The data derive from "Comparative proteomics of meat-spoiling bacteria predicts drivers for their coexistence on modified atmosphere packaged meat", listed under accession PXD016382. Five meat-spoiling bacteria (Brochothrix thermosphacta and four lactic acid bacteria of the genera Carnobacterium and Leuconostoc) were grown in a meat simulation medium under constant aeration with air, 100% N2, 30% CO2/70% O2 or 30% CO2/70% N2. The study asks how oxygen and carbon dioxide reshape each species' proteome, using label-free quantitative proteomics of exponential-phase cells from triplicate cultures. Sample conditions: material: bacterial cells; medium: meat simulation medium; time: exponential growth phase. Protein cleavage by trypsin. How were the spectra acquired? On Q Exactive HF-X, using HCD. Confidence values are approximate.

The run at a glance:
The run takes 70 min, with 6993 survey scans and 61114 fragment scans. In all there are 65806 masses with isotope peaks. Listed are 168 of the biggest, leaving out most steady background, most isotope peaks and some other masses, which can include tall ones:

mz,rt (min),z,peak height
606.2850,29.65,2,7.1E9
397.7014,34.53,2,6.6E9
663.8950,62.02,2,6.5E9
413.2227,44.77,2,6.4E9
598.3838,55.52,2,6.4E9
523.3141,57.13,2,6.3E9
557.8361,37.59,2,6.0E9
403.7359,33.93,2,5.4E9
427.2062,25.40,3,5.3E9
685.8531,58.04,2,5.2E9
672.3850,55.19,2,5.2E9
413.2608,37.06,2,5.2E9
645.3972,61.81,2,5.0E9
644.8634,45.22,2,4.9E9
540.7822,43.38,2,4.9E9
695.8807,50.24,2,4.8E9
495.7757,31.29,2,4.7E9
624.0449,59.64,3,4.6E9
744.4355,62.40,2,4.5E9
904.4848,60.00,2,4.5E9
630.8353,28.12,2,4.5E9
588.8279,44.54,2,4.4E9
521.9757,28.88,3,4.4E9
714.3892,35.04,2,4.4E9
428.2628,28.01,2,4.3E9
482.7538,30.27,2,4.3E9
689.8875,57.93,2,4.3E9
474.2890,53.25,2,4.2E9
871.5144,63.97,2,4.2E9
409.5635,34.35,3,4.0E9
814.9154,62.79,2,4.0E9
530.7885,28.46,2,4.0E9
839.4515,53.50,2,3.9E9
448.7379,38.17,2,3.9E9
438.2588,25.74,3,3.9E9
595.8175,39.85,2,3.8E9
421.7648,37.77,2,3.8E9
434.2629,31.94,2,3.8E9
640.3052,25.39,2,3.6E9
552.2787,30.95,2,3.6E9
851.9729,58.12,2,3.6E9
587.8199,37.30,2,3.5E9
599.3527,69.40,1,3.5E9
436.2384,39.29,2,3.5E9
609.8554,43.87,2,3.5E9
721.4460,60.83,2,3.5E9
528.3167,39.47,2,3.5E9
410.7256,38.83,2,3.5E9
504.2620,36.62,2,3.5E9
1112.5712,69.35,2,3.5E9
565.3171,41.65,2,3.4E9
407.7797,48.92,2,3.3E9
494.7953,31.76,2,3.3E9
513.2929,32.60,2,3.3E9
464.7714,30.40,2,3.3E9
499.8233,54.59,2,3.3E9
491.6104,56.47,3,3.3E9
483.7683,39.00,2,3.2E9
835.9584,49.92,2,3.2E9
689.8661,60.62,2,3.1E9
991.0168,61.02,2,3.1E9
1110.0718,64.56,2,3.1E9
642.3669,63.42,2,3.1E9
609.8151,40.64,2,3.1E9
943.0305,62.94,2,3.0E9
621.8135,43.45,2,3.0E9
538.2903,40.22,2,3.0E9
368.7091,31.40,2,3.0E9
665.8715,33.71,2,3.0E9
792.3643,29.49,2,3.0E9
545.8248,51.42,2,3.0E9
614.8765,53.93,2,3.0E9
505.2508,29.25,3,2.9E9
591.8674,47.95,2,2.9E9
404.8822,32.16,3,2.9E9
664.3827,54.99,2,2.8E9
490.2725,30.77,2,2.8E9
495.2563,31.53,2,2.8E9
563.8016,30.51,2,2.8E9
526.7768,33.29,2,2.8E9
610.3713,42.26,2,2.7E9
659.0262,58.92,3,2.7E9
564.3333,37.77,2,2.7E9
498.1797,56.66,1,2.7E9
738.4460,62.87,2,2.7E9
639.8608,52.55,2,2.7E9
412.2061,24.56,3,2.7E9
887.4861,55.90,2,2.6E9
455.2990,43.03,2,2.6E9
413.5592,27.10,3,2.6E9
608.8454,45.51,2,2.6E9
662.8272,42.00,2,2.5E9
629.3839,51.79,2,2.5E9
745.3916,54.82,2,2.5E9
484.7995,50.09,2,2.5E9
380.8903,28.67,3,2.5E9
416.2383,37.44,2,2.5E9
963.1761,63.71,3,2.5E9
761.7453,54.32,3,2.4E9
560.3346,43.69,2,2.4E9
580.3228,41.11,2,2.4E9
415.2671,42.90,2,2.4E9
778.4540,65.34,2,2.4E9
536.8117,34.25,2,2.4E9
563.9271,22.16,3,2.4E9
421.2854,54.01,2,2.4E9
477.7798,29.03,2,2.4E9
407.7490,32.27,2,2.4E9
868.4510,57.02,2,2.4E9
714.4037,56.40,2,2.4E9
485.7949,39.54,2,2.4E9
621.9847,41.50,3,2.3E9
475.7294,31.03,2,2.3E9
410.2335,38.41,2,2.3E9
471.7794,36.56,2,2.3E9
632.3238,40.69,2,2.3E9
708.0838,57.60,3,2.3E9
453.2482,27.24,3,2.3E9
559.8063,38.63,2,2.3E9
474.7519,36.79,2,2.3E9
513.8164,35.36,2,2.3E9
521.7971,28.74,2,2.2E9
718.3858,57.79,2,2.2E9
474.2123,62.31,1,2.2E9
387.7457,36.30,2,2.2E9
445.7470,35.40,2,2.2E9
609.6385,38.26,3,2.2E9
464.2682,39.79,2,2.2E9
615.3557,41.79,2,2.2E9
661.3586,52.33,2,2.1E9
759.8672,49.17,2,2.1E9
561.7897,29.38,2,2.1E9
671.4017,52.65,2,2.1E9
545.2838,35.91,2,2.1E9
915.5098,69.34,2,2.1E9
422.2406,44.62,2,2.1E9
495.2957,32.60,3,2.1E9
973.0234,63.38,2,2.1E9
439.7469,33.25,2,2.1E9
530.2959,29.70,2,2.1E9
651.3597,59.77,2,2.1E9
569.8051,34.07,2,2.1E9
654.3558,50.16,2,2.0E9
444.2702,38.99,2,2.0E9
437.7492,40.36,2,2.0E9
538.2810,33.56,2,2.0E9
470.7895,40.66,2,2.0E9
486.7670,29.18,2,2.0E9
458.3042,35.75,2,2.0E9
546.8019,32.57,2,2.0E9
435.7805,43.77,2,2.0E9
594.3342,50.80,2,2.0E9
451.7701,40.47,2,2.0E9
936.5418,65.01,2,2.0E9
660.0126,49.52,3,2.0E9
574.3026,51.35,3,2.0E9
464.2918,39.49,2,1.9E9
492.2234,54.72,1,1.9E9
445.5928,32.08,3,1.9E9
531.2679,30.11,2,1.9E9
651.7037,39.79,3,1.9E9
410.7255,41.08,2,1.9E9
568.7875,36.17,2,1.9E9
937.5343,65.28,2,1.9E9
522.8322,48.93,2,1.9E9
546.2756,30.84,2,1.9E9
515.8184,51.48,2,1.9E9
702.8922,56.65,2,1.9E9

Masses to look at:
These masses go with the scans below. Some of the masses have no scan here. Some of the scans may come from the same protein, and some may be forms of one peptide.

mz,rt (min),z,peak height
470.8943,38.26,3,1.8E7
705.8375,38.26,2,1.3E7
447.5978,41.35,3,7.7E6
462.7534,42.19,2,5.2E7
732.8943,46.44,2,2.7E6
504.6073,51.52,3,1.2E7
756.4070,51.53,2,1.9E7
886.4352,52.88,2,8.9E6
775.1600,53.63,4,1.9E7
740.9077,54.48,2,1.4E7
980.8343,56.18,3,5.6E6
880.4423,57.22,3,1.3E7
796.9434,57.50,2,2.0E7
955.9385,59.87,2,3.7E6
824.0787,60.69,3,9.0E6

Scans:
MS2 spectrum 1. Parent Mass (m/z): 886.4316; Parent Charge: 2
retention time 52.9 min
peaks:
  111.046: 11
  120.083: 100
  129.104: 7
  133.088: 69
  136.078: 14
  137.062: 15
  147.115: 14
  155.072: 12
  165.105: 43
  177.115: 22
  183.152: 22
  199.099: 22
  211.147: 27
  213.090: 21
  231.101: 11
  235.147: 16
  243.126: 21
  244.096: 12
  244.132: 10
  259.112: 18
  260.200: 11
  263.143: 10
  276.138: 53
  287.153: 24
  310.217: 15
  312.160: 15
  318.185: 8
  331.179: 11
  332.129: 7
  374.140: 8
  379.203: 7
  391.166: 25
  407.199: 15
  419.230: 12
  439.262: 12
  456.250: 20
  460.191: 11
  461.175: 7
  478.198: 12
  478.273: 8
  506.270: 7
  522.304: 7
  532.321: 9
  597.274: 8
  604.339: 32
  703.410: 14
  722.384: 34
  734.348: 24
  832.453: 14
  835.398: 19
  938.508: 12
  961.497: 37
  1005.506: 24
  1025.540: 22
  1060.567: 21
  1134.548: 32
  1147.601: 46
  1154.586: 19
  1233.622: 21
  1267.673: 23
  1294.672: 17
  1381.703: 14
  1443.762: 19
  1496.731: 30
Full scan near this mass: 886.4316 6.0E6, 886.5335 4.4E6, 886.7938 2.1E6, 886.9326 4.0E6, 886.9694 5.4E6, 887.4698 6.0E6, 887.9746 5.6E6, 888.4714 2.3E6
Sequences that fit:
- FQDSFSVEEVSQEIK (90%)
From: GntR family transcriptional regulator (CKN69_04230, A0A2R7ZV41)
Peak identities: 120.083 imm(F); 129.104 y1-H2O; 147.115 y1; 259.112 b2-NH3; 260.200 y2; 276.138 b2; 374.140 b3-NH3; 391.166 b3; 460.191 b4-H2O; 461.175 b4-NH3; 478.198 b4; 604.339 y5; 703.410 y6; 832.453 y7; 961.497 y8; 1060.567 y9; 1147.601 y10; 1294.672 y11; 1381.703 y12; 1496.731 y13
Likely also present: VYSGVLESGSYVLNASK (2+), giving 263.143 b2; 407.199 b4; 419.230 y4; 506.270 b5; 938.508 y9; 1025.540 y10; 1154.586 y11; 1267.673 y12

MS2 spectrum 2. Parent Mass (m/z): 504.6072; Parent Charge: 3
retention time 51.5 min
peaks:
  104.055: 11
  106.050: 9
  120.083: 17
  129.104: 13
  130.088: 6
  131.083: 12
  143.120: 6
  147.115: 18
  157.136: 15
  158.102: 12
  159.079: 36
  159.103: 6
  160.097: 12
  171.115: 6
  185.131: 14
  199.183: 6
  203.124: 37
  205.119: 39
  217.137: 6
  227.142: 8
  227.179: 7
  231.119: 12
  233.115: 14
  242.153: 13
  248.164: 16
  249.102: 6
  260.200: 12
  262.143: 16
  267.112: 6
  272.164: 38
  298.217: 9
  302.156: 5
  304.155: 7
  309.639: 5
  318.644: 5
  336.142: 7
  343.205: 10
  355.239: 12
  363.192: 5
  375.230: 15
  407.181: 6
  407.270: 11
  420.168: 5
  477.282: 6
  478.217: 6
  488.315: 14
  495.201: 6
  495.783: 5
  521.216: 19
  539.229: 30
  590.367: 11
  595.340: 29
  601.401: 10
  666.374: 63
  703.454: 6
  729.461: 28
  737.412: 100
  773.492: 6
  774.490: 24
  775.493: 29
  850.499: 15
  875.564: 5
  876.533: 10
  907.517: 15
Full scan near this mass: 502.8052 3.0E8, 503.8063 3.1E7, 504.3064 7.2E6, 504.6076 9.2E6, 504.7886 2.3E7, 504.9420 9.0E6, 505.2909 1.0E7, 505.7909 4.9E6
Sequences that fit:
- EHGNTPFGALLIDK (99%)
From: Nucleoside deaminase (CKN69_08610, A0A7Z8G528)
Peak identities: 120.083 imm(F); 129.104 y1-H2O; 130.088 y1-NH3; 147.115 y1; 242.153 int. GAL; 249.102 b2-H2O; 262.143 y2; 267.112 b2; 298.217 int. ALL; 302.156 int. PFG; 309.639 b6-H2O 2+; 318.644 b6 2+; 355.239 int. GALL; 375.230 y3; 420.168 b4-H2O; 488.315 y4; 521.216 b5-H2O; 539.229 b5; 601.401 y5; 729.461 y7; 876.533 y8
Likely also present: TGLAAGMFLK (2+), giving 159.079 b2; 260.200 y2; 272.164 b3; 343.205 b4; 407.270 y3; 595.340 y5; 666.374 y6; 737.412 y7; 850.499 y8; 907.517 y9

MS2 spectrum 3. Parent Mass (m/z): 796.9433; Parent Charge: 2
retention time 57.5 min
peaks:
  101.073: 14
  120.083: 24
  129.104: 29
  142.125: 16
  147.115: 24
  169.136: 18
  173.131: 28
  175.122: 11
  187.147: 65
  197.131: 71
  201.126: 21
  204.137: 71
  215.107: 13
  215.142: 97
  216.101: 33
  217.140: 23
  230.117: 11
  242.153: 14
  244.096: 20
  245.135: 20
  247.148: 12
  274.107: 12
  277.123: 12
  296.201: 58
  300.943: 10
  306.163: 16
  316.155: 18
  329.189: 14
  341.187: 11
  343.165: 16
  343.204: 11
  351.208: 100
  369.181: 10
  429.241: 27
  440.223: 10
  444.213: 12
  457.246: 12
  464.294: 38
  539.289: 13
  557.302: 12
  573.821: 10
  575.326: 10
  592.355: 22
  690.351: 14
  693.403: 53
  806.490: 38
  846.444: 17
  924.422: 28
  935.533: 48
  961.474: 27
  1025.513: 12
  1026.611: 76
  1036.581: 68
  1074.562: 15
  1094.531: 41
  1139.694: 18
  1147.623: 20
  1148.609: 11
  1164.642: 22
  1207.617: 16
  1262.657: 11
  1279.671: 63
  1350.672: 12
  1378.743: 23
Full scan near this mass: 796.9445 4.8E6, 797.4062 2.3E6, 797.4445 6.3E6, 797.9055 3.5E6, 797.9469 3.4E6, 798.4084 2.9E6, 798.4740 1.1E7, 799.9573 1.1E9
Sequences that fit:
- LTVDQTELTQIFGK (99%)
From: GntR family transcriptional regulator (CKN69_04230, A0A2R7ZV41)
Peak identities: 101.073 imm(Q); 120.083 imm(F); 129.104 y1-H2O; 147.115 y1; 173.131 int. TV-CO; 187.147 a2; 197.131 b2-H2O; 201.126 int. TV; 204.137 y2; 215.107 int. VD; 215.142 b2; 216.101 int. DQ-CO; 230.117 int. QT; 242.153 int. QI; 244.096 int. DQ; 296.201 b3-H2O; 316.155 int. TVD; 343.165 int. VDQ; 343.204 int. LTQ; 351.208 y3; 429.241 b4; 444.213 int. TVDQ; 464.294 y4; 539.289 b5-H2O; 557.302 b5; 573.821 y10-H2O 2+; 575.326 y5-NH3; 592.355 y5; 693.403 y6; 806.490 y7; 935.533 y8; 1036.581 y9; 1147.623 y10-NH3; 1164.642 y10; 1279.671 y11; 1378.743 y12
Likely also present: IMFEIDGVSEEVAR (2+), giving 175.122 y1; 245.135 b2; 690.351 y6; 846.444 y8; 961.474 y9; 1074.562 y10; 1350.672 y12

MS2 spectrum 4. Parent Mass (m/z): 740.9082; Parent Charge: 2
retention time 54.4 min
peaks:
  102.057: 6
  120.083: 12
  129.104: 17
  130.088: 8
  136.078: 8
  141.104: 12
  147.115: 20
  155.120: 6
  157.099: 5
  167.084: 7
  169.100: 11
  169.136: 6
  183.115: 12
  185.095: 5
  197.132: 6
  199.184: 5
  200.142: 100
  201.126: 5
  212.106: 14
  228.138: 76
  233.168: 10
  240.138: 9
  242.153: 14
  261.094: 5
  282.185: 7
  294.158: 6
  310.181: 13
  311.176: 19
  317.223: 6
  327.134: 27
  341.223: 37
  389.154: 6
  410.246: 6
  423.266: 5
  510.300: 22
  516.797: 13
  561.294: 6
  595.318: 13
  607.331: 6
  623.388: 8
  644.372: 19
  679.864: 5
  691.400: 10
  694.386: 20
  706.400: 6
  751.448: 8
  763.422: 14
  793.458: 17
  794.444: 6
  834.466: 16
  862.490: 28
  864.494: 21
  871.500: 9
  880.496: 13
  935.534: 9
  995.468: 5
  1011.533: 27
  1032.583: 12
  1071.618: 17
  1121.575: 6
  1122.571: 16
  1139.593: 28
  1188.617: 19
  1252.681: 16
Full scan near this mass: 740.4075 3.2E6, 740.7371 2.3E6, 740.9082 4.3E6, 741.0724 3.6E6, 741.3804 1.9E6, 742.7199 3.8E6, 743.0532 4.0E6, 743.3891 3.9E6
Sequences that fit:
- NLIQMEQISLYK at M+1 (99%)
From: GntR family transcriptional regulator (CKN69_04230, A0A2R7ZV41)
Peak identities: 102.057 imm(E); 129.104 y1-H2O; 130.088 y1-NH3; 136.078 imm(Y); 147.115 y1; 183.115 int. IS-H2O; 200.142 a2; 201.126 int. IS; 228.138 b2; 242.153 int. IQ; 261.094 int. ME; 310.181 y2; 341.223 b3; 389.154 int. QME; 423.266 y3; 510.300 y4; 561.294 y9-H2O 2+; 623.388 y5; 751.448 y6; 880.496 y7; 1011.533 y8; 1121.575 y9-H2O; 1122.571 y9-NH3; 1139.593 y9; 1252.681 y10

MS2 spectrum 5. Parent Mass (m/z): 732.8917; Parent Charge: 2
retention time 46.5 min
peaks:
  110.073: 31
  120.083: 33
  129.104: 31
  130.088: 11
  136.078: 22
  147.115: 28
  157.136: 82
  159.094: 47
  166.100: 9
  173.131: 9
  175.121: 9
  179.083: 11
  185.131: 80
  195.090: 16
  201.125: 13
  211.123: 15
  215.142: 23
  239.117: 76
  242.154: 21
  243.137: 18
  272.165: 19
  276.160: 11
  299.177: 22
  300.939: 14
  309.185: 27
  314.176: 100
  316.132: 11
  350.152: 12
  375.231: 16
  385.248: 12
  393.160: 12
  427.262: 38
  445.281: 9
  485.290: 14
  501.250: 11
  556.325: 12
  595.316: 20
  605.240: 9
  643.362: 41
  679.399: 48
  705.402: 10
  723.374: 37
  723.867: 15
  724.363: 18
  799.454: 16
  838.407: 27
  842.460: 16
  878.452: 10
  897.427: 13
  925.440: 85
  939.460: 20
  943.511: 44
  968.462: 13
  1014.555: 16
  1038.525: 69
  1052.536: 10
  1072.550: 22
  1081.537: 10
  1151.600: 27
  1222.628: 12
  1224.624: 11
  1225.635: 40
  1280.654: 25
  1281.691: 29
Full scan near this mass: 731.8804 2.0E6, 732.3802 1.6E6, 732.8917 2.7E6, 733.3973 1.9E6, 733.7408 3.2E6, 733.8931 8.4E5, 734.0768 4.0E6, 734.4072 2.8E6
Sequences that fit:
- AIEILSNEGYVEK (99%)
From: GntR family transcriptional regulator (CKN69_04230, A0A2R7ZV41)
Peak identities: 129.104 y1-H2O; 130.088 y1-NH3; 136.078 imm(Y); 147.115 y1; 157.136 a2; 173.131 int. LS-CO; 185.131 b2; 201.125 int. LS; 215.142 int. IE-CO; 243.137 int. IE; 276.160 y2; 314.176 b3; 375.231 y3; 427.262 b4; 595.316 y5; 724.363 y6; 838.407 y7; 925.440 y8; 1038.525 y9; 1072.550 b10-H2O; 1151.600 y10; 1280.654 y11
Likely also present: FGGGNILMKPAVAGSGVSAGGPVR (3+), giving 175.121 y1; 485.290 y5; 556.325 y6; 643.362 y7; 799.454 y9; 943.511 y11

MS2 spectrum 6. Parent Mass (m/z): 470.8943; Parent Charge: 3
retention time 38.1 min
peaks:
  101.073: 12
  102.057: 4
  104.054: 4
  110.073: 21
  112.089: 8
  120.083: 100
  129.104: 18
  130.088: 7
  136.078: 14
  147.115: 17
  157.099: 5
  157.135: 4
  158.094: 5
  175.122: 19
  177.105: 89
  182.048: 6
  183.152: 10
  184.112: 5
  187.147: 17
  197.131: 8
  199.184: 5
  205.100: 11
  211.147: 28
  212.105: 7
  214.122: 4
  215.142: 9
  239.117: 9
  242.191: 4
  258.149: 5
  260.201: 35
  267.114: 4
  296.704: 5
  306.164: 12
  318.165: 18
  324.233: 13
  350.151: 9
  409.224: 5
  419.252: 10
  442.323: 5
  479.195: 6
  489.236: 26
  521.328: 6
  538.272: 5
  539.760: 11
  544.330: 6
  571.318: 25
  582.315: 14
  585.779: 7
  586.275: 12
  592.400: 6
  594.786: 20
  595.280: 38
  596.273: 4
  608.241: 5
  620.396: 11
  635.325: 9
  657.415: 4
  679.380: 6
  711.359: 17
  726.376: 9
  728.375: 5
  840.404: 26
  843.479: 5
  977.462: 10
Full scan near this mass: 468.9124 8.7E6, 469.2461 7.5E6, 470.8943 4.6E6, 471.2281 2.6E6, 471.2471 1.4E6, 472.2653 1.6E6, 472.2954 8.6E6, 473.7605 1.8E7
Sequences that fit:
- GFQTHEEYLMR (99%)
From: Nucleoside deaminase (CKN69_08610, A0A7Z8G528)
Peak identities: 101.073 imm(Q); 102.057 imm(E); 104.054 imm(M); 110.073 imm(H); 112.089 imm(R-NH3); 120.083 imm(F); 136.078 imm(Y); 158.094 y1-NH3; 175.122 y1; 177.105 a2; 205.100 b2; 239.117 int. TH; 267.114 int. HE; 306.164 y2; 419.252 y3; 489.236 y7 2+; 539.760 y8 2+; 582.315 y4; 594.786 y9-H2O 2+; 595.280 y9-NH3 2+; 711.359 y5; 840.404 y6; 977.462 y7

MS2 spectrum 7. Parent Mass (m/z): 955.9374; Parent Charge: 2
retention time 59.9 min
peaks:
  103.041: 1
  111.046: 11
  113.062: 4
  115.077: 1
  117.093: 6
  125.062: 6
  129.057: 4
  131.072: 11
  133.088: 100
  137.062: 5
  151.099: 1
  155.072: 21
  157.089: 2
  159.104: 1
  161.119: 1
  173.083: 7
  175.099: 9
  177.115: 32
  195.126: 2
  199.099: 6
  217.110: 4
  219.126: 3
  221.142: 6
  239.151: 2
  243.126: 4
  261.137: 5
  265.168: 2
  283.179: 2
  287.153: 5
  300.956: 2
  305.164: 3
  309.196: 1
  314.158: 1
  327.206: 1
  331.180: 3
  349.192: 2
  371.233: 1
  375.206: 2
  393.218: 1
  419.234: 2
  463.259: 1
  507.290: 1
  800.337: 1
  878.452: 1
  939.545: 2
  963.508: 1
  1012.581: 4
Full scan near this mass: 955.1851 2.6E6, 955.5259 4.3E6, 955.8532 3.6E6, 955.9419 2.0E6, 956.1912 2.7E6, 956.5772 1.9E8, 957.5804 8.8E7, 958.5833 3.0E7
Sequences that fit:
- LSMIDFYNDDLC[Carbamidomethyl]FEK at M+1 (55%)
- something else (45%)
From: Uncharacterized protein (CKN69_00835, A0A7Z8D3S3), if the peptide is right
Peak identities: 314.158 b3-H2O

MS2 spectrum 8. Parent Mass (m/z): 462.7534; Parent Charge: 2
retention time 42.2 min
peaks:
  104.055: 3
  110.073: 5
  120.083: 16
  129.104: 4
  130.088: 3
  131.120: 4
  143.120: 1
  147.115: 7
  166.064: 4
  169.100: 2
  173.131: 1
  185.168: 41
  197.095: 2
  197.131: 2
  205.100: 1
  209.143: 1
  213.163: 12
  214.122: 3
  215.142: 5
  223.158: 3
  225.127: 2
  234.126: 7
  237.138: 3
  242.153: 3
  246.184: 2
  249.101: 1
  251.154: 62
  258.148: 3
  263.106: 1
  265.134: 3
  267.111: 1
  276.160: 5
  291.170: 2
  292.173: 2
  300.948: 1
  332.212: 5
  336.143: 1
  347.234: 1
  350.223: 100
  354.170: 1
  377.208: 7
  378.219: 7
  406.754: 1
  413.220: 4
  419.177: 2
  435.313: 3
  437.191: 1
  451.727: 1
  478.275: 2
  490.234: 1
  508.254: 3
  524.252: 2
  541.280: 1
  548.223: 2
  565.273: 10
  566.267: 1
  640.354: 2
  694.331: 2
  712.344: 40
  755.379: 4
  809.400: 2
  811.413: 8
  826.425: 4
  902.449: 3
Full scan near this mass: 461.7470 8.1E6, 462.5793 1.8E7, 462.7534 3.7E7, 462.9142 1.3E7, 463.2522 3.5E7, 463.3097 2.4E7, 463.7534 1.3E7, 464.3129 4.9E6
Sequences that fit:
- IVFGMTEK (99%)
From: Nucleoside deaminase (CKN69_08610, A0A7Z8G528)
Peak identities: 104.055 imm(M); 120.083 imm(F); 129.104 y1-H2O; 130.088 y1-NH3; 147.115 y1; 185.168 a2; 213.163 b2; 258.148 y2-H2O; 276.160 y2; 336.143 int. FGM; 377.208 y3; 437.191 int. FGMT; 508.254 y4; 565.273 y5; 694.331 y6-H2O; 712.344 y6; 811.413 y7
Likely also present: LQELFDVQHEK (3+), giving 242.153 b2; 413.220 y3; 541.280 y4; 640.354 y5; 755.379 y6; 902.449 y7

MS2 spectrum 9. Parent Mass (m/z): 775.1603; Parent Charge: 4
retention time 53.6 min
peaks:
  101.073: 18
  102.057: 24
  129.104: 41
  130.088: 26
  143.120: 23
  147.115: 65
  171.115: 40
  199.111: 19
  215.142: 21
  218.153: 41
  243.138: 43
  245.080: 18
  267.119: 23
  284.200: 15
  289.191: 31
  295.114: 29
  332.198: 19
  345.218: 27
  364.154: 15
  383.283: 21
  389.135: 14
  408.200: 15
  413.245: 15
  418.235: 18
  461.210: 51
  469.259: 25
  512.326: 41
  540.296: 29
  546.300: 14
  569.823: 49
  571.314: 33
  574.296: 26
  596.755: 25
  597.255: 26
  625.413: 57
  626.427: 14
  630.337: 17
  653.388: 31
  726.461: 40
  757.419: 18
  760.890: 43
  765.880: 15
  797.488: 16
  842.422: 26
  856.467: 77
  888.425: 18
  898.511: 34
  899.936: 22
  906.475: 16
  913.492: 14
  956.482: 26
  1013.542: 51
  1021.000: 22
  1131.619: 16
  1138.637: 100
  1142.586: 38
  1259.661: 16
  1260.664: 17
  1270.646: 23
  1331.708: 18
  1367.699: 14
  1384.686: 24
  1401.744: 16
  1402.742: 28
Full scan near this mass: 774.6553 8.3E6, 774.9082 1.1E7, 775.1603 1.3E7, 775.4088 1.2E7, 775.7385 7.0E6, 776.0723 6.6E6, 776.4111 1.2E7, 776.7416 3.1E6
Sequences that fit:
- RLLELTGDDEQNPTFDLPSSTILAHGQK at M+2 (99%)
From: Nucleoside deaminase (CKN69_08610, A0A7Z8G528)
Peak identities: 101.073 imm(Q); 102.057 imm(E); 129.104 y1-H2O; 130.088 y1-NH3; 147.115 y1; 171.115 int. PT-CO; 199.111 int. PT; 215.142 int. LT; 243.138 int. LE; 245.080 int. DE; 332.198 y3; 364.154 int. TFD; 383.283 b3; 389.135 int. TGDD; 461.210 int. PTFD; 469.259 y4; 512.326 b4; 540.296 y5; 569.823 y11 2+; 571.314 y16 3+; 574.296 int. PTFDL; 625.413 b5; 653.388 y6; 726.461 b6; 757.419 y14 2+; 856.467 y16 2+; 898.511 b8; 913.492 y17 2+; 1013.542 b9; 1138.637 y11; 1142.586 b10; 1270.646 b11; 1384.686 b12

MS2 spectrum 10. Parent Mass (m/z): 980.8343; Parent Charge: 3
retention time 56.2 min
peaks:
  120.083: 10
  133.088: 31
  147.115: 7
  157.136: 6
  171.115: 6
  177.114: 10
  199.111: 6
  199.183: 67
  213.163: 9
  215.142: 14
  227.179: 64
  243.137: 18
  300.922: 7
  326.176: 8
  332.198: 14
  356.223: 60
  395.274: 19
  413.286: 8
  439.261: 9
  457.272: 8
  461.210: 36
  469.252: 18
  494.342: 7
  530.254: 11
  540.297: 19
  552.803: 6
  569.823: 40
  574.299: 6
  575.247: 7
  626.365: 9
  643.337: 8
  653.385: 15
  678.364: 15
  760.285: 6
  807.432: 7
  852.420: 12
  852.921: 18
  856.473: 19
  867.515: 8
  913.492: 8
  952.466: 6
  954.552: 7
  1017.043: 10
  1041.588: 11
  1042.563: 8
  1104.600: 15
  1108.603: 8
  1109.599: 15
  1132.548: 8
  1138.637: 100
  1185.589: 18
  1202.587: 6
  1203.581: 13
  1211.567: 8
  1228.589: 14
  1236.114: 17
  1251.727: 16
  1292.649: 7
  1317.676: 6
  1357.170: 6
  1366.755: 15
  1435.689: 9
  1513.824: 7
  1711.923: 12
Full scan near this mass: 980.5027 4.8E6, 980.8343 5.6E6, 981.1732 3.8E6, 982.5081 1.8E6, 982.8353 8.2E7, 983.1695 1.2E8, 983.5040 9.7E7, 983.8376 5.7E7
Sequences that fit:
- LLELTGDDEQNPTFDLPSSTILAHGQK at M+1 (90%)
From: Nucleoside deaminase (CKN69_08610, A0A7Z8G528)
Peak identities: 120.083 imm(F); 147.115 y1; 171.115 int. PT-CO; 199.111 int. PT; 199.183 a2; 215.142 int. LT; 227.179 b2; 243.137 int. LE; 326.176 int. DLP; 332.198 y3; 356.223 b3; 457.272 int. LELT; 461.210 int. PTFD; 540.297 y5; 569.823 y11 2+; 574.299 int. PTFDL; 626.365 y12 2+; 653.385 y6; 856.473 y16 2+; 867.515 y8; 913.492 y17 2+; 954.552 y9; 1041.588 y10; 1138.637 y11; 1185.589 y22 2+; 1211.567 b11-NH3; 1228.589 b11; 1236.114 y23 2+; 1251.727 y12; 1292.649 y24 2+; 1357.170 y25 2+; 1366.755 y13; 1513.824 y14; 1711.923 y16

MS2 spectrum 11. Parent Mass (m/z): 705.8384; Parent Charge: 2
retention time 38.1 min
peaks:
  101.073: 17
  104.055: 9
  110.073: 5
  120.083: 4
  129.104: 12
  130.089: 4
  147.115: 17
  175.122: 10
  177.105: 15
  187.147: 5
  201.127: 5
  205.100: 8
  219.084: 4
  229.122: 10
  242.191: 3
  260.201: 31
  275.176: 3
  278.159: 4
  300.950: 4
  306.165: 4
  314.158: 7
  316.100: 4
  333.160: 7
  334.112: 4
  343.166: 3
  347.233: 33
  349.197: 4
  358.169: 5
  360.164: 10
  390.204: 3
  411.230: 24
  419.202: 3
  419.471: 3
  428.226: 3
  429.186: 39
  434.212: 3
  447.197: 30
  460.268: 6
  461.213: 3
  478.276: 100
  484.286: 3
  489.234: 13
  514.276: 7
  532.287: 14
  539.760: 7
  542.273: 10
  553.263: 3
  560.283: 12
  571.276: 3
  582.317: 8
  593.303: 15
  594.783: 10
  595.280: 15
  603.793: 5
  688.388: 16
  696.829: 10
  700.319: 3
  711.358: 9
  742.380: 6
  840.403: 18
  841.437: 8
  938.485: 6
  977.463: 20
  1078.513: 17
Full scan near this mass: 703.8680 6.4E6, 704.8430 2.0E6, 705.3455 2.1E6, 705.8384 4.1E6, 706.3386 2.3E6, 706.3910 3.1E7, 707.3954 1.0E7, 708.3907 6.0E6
The same neutral mass as scan 6, at another charge and at about the same time. The peaks in common include scan 6's y1, y2, y4, y5, y6, y7, y7 2+ and y8 2+.
Sequences that fit:
- GFQTHEEYLMR (99%)
From: Nucleoside deaminase (CKN69_08610, A0A7Z8G528)
Peak identities: 101.073 imm(Q); 104.055 imm(M); 110.073 imm(H); 120.083 imm(F); 175.122 y1; 177.105 a2; 205.100 b2; 306.165 y2; 333.160 b3; 434.212 b4; 489.234 y7 2+; 539.760 y8 2+; 553.263 b9 2+; 571.276 b5; 582.317 y4; 594.783 y9-H2O 2+; 595.280 y9-NH3 2+; 603.793 y9 2+; 696.829 prec-H2O 2+; 700.319 b6; 711.358 y5; 840.403 y6; 977.463 y7; 1078.513 y8

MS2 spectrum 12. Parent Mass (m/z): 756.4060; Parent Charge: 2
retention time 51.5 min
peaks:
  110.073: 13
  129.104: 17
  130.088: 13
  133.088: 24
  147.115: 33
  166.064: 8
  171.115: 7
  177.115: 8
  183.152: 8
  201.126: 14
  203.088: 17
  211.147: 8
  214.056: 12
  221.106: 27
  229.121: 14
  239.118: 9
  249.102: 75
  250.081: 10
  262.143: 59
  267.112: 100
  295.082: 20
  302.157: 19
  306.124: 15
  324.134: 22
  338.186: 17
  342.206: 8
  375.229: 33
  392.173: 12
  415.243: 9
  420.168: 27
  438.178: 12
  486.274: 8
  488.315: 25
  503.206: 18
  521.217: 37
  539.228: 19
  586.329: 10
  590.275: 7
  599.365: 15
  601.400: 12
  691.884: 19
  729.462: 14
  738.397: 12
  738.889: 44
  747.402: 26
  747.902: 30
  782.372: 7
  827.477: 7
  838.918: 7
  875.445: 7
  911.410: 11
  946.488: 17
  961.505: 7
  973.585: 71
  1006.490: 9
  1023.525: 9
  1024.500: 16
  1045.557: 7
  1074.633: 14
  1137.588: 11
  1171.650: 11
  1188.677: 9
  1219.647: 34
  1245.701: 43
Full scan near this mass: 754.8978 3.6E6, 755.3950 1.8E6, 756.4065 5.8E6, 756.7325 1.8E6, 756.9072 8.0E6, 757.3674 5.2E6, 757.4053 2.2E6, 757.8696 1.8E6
Same neutral mass as scan 2, at another charge and at about the same time. Shared peaks include scan 2's b2, b5, y1, y2, y3, y4, y5 and y7.
Sequences that fit:
- EHGNTPFGALLIDK (99%)
From: Nucleoside deaminase (CKN69_08610, A0A7Z8G528)
Peak identities: 110.073 imm(H); 129.104 y1-H2O; 130.088 y1-NH3; 147.115 y1; 201.126 int. ID-CO; 229.121 int. ID; 239.118 a2; 249.102 b2-H2O; 262.143 y2; 267.112 b2; 306.124 b3-H2O; 324.134 b3; 342.206 int. LID; 375.229 y3; 420.168 b4-H2O; 438.178 b4; 486.274 int. PFGAL; 488.315 y4; 521.217 b5-H2O; 539.228 b5; 586.329 y11-NH3 2+; 599.365 int. PFGALL; 601.400 y5; 691.884 y13 2+; 729.462 y7; 747.402 prec-H2O 2+; 747.902 prec-H2O 2+ isotope; 911.410 b9; 973.585 y9; 1006.490 b10-H2O; 1024.500 b10; 1074.633 y10; 1137.588 b11; 1171.650 y11-NH3; 1188.677 y11; 1245.701 y12

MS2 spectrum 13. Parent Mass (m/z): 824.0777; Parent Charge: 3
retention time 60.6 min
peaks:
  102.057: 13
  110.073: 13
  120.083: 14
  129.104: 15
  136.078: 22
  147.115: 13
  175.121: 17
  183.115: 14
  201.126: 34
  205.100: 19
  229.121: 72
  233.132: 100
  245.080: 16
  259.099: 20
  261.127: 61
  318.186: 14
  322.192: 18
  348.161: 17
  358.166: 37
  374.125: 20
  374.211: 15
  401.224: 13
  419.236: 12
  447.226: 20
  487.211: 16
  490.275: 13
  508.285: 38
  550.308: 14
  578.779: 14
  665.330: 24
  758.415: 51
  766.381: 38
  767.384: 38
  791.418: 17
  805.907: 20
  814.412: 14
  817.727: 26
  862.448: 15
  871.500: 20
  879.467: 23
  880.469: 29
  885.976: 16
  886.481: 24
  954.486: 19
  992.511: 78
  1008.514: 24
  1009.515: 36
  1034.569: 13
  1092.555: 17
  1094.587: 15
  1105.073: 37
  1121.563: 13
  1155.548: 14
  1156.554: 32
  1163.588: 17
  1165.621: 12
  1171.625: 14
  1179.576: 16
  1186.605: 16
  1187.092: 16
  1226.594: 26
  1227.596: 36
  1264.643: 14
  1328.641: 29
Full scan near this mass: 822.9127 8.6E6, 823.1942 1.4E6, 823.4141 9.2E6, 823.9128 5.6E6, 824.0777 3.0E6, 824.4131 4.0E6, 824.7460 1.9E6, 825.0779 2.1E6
Sequences that fit:
- LDEEPYIYFEHYLPTLGNEK (99%)
From: GntR family transcriptional regulator (CKN69_04230, A0A2R7ZV41)
Peak identities: 102.057 imm(E); 110.073 imm(H); 120.083 imm(F); 129.104 y1-H2O; 136.078 imm(Y); 147.115 y1; 201.126 a2; 229.121 b2; 358.166 b3; 374.125 int. DEE; 374.211 int. PYI; 447.226 y4; 487.211 b4; 758.415 y7; 805.907 y13 2+; 862.448 y14 2+; 871.500 y8; 992.511 y16 2+; 1034.569 y9; 1121.563 y18 2+; 1171.625 y10
Likely also present: FGITAM[Oxidation]EITDEVFR (2+), giving 175.121 y1; 205.100 b2; 318.186 b3; 322.192 y2; 419.236 b4; 490.275 b5; 550.308 y4; 665.330 y5; 766.381 y6; 879.467 y7; 1008.514 y8; 1155.548 y9; 1226.594 y10

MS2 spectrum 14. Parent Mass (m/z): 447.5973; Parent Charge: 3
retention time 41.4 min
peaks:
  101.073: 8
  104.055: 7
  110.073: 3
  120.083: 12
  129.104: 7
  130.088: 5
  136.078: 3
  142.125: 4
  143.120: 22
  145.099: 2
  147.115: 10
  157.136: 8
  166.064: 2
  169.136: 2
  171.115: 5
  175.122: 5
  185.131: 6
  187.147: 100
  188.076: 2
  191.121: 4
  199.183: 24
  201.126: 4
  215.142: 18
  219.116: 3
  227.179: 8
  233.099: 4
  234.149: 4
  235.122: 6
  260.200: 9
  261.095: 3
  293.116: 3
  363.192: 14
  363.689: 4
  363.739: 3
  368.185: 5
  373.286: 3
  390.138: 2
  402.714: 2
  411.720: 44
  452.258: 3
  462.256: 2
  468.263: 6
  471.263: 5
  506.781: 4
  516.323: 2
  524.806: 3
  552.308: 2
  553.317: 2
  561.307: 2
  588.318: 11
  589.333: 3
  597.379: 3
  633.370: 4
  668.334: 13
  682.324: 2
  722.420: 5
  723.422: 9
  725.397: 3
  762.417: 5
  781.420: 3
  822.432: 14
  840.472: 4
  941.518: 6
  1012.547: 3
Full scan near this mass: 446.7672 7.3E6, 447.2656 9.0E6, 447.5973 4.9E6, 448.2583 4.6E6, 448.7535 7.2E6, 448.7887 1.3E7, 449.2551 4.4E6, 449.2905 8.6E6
Sequences that fit:
- TLLATDQSHLLK at M+1 (99%)
From: GntR family transcriptional regulator (CKN69_04230, A0A2R7ZV41)
Peak identities: 101.073 imm(Q); 110.073 imm(H); 129.104 y1-H2O; 130.088 y1-NH3; 147.115 y1; 157.136 int. LA-CO; 185.131 int. LA; 187.147 y3 2+; 199.183 int. LL-CO; 215.142 b2; 227.179 int. LL; 260.200 y2; 373.286 y3; 462.256 y8-H2O 2+; 471.263 y8 2+; 506.781 y9 2+; 597.379 y5; 725.397 b7-H2O; 840.472 y7; 941.518 y8

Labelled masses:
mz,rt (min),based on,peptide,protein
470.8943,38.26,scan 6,GFQTHEEYLMR,Nucleoside deaminase (A0A7Z8G528)
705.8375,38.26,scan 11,GFQTHEEYLMR,Nucleoside deaminase (A0A7Z8G528)
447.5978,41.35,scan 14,TLLATDQSHLLK at M+1,GntR family transcriptional regulator (A0A2R7ZV41)
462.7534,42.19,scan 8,IVFGMTEK,Nucleoside deaminase (A0A7Z8G528)
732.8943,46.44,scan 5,AIEILSNEGYVEK,GntR family transcriptional regulator (A0A2R7ZV41)
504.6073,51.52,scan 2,EHGNTPFGALLIDK,Nucleoside deaminase (A0A7Z8G528)
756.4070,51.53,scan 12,EHGNTPFGALLIDK,Nucleoside deaminase (A0A7Z8G528)
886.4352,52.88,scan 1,FQDSFSVEEVSQEIK,GntR family transcriptional regulator (A0A2R7ZV41)
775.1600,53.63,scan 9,RLLELTGDDEQNPTFDLPSSTILAHGQK at M+2,Nucleoside deaminase (A0A7Z8G528)
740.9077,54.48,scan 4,NLIQMEQISLYK at M+1,GntR family transcriptional regulator (A0A2R7ZV41)
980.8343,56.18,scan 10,LLELTGDDEQNPTFDLPSSTILAHGQK at M+1,Nucleoside deaminase (A0A7Z8G528)
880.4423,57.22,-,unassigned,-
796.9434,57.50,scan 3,LTVDQTELTQIFGK,GntR family transcriptional regulator (A0A2R7ZV41)
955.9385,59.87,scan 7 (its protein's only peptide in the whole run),LSMIDFYNDDLC[Carbamidomethyl]FEK at M+1 (uncertain),"Uncharacterized protein (A0A7Z8D3S3), if the peptide is right (rests on one peptide)"
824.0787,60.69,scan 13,LDEEPYIYFEHYLPTLGNEK,GntR family transcriptional regulator (A0A2R7ZV41)

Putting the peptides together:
- Scans 1, 3, 4, 5, 13 and 14: 6 peptides of GntR family transcriptional regulator (CKN69_04230, A0A2R7ZV41). These scans cover residues 50-62, 108-121, 132-163 and 175-201 of its 234 residues.
- Scans 2, 6, 8, 9, 10, 11 and 12: 5 peptides of Nucleoside deaminase (CKN69_08610, A0A7Z8G528). These scans cover residues 2-12, 22-35 and 101-136 of its 160 residues.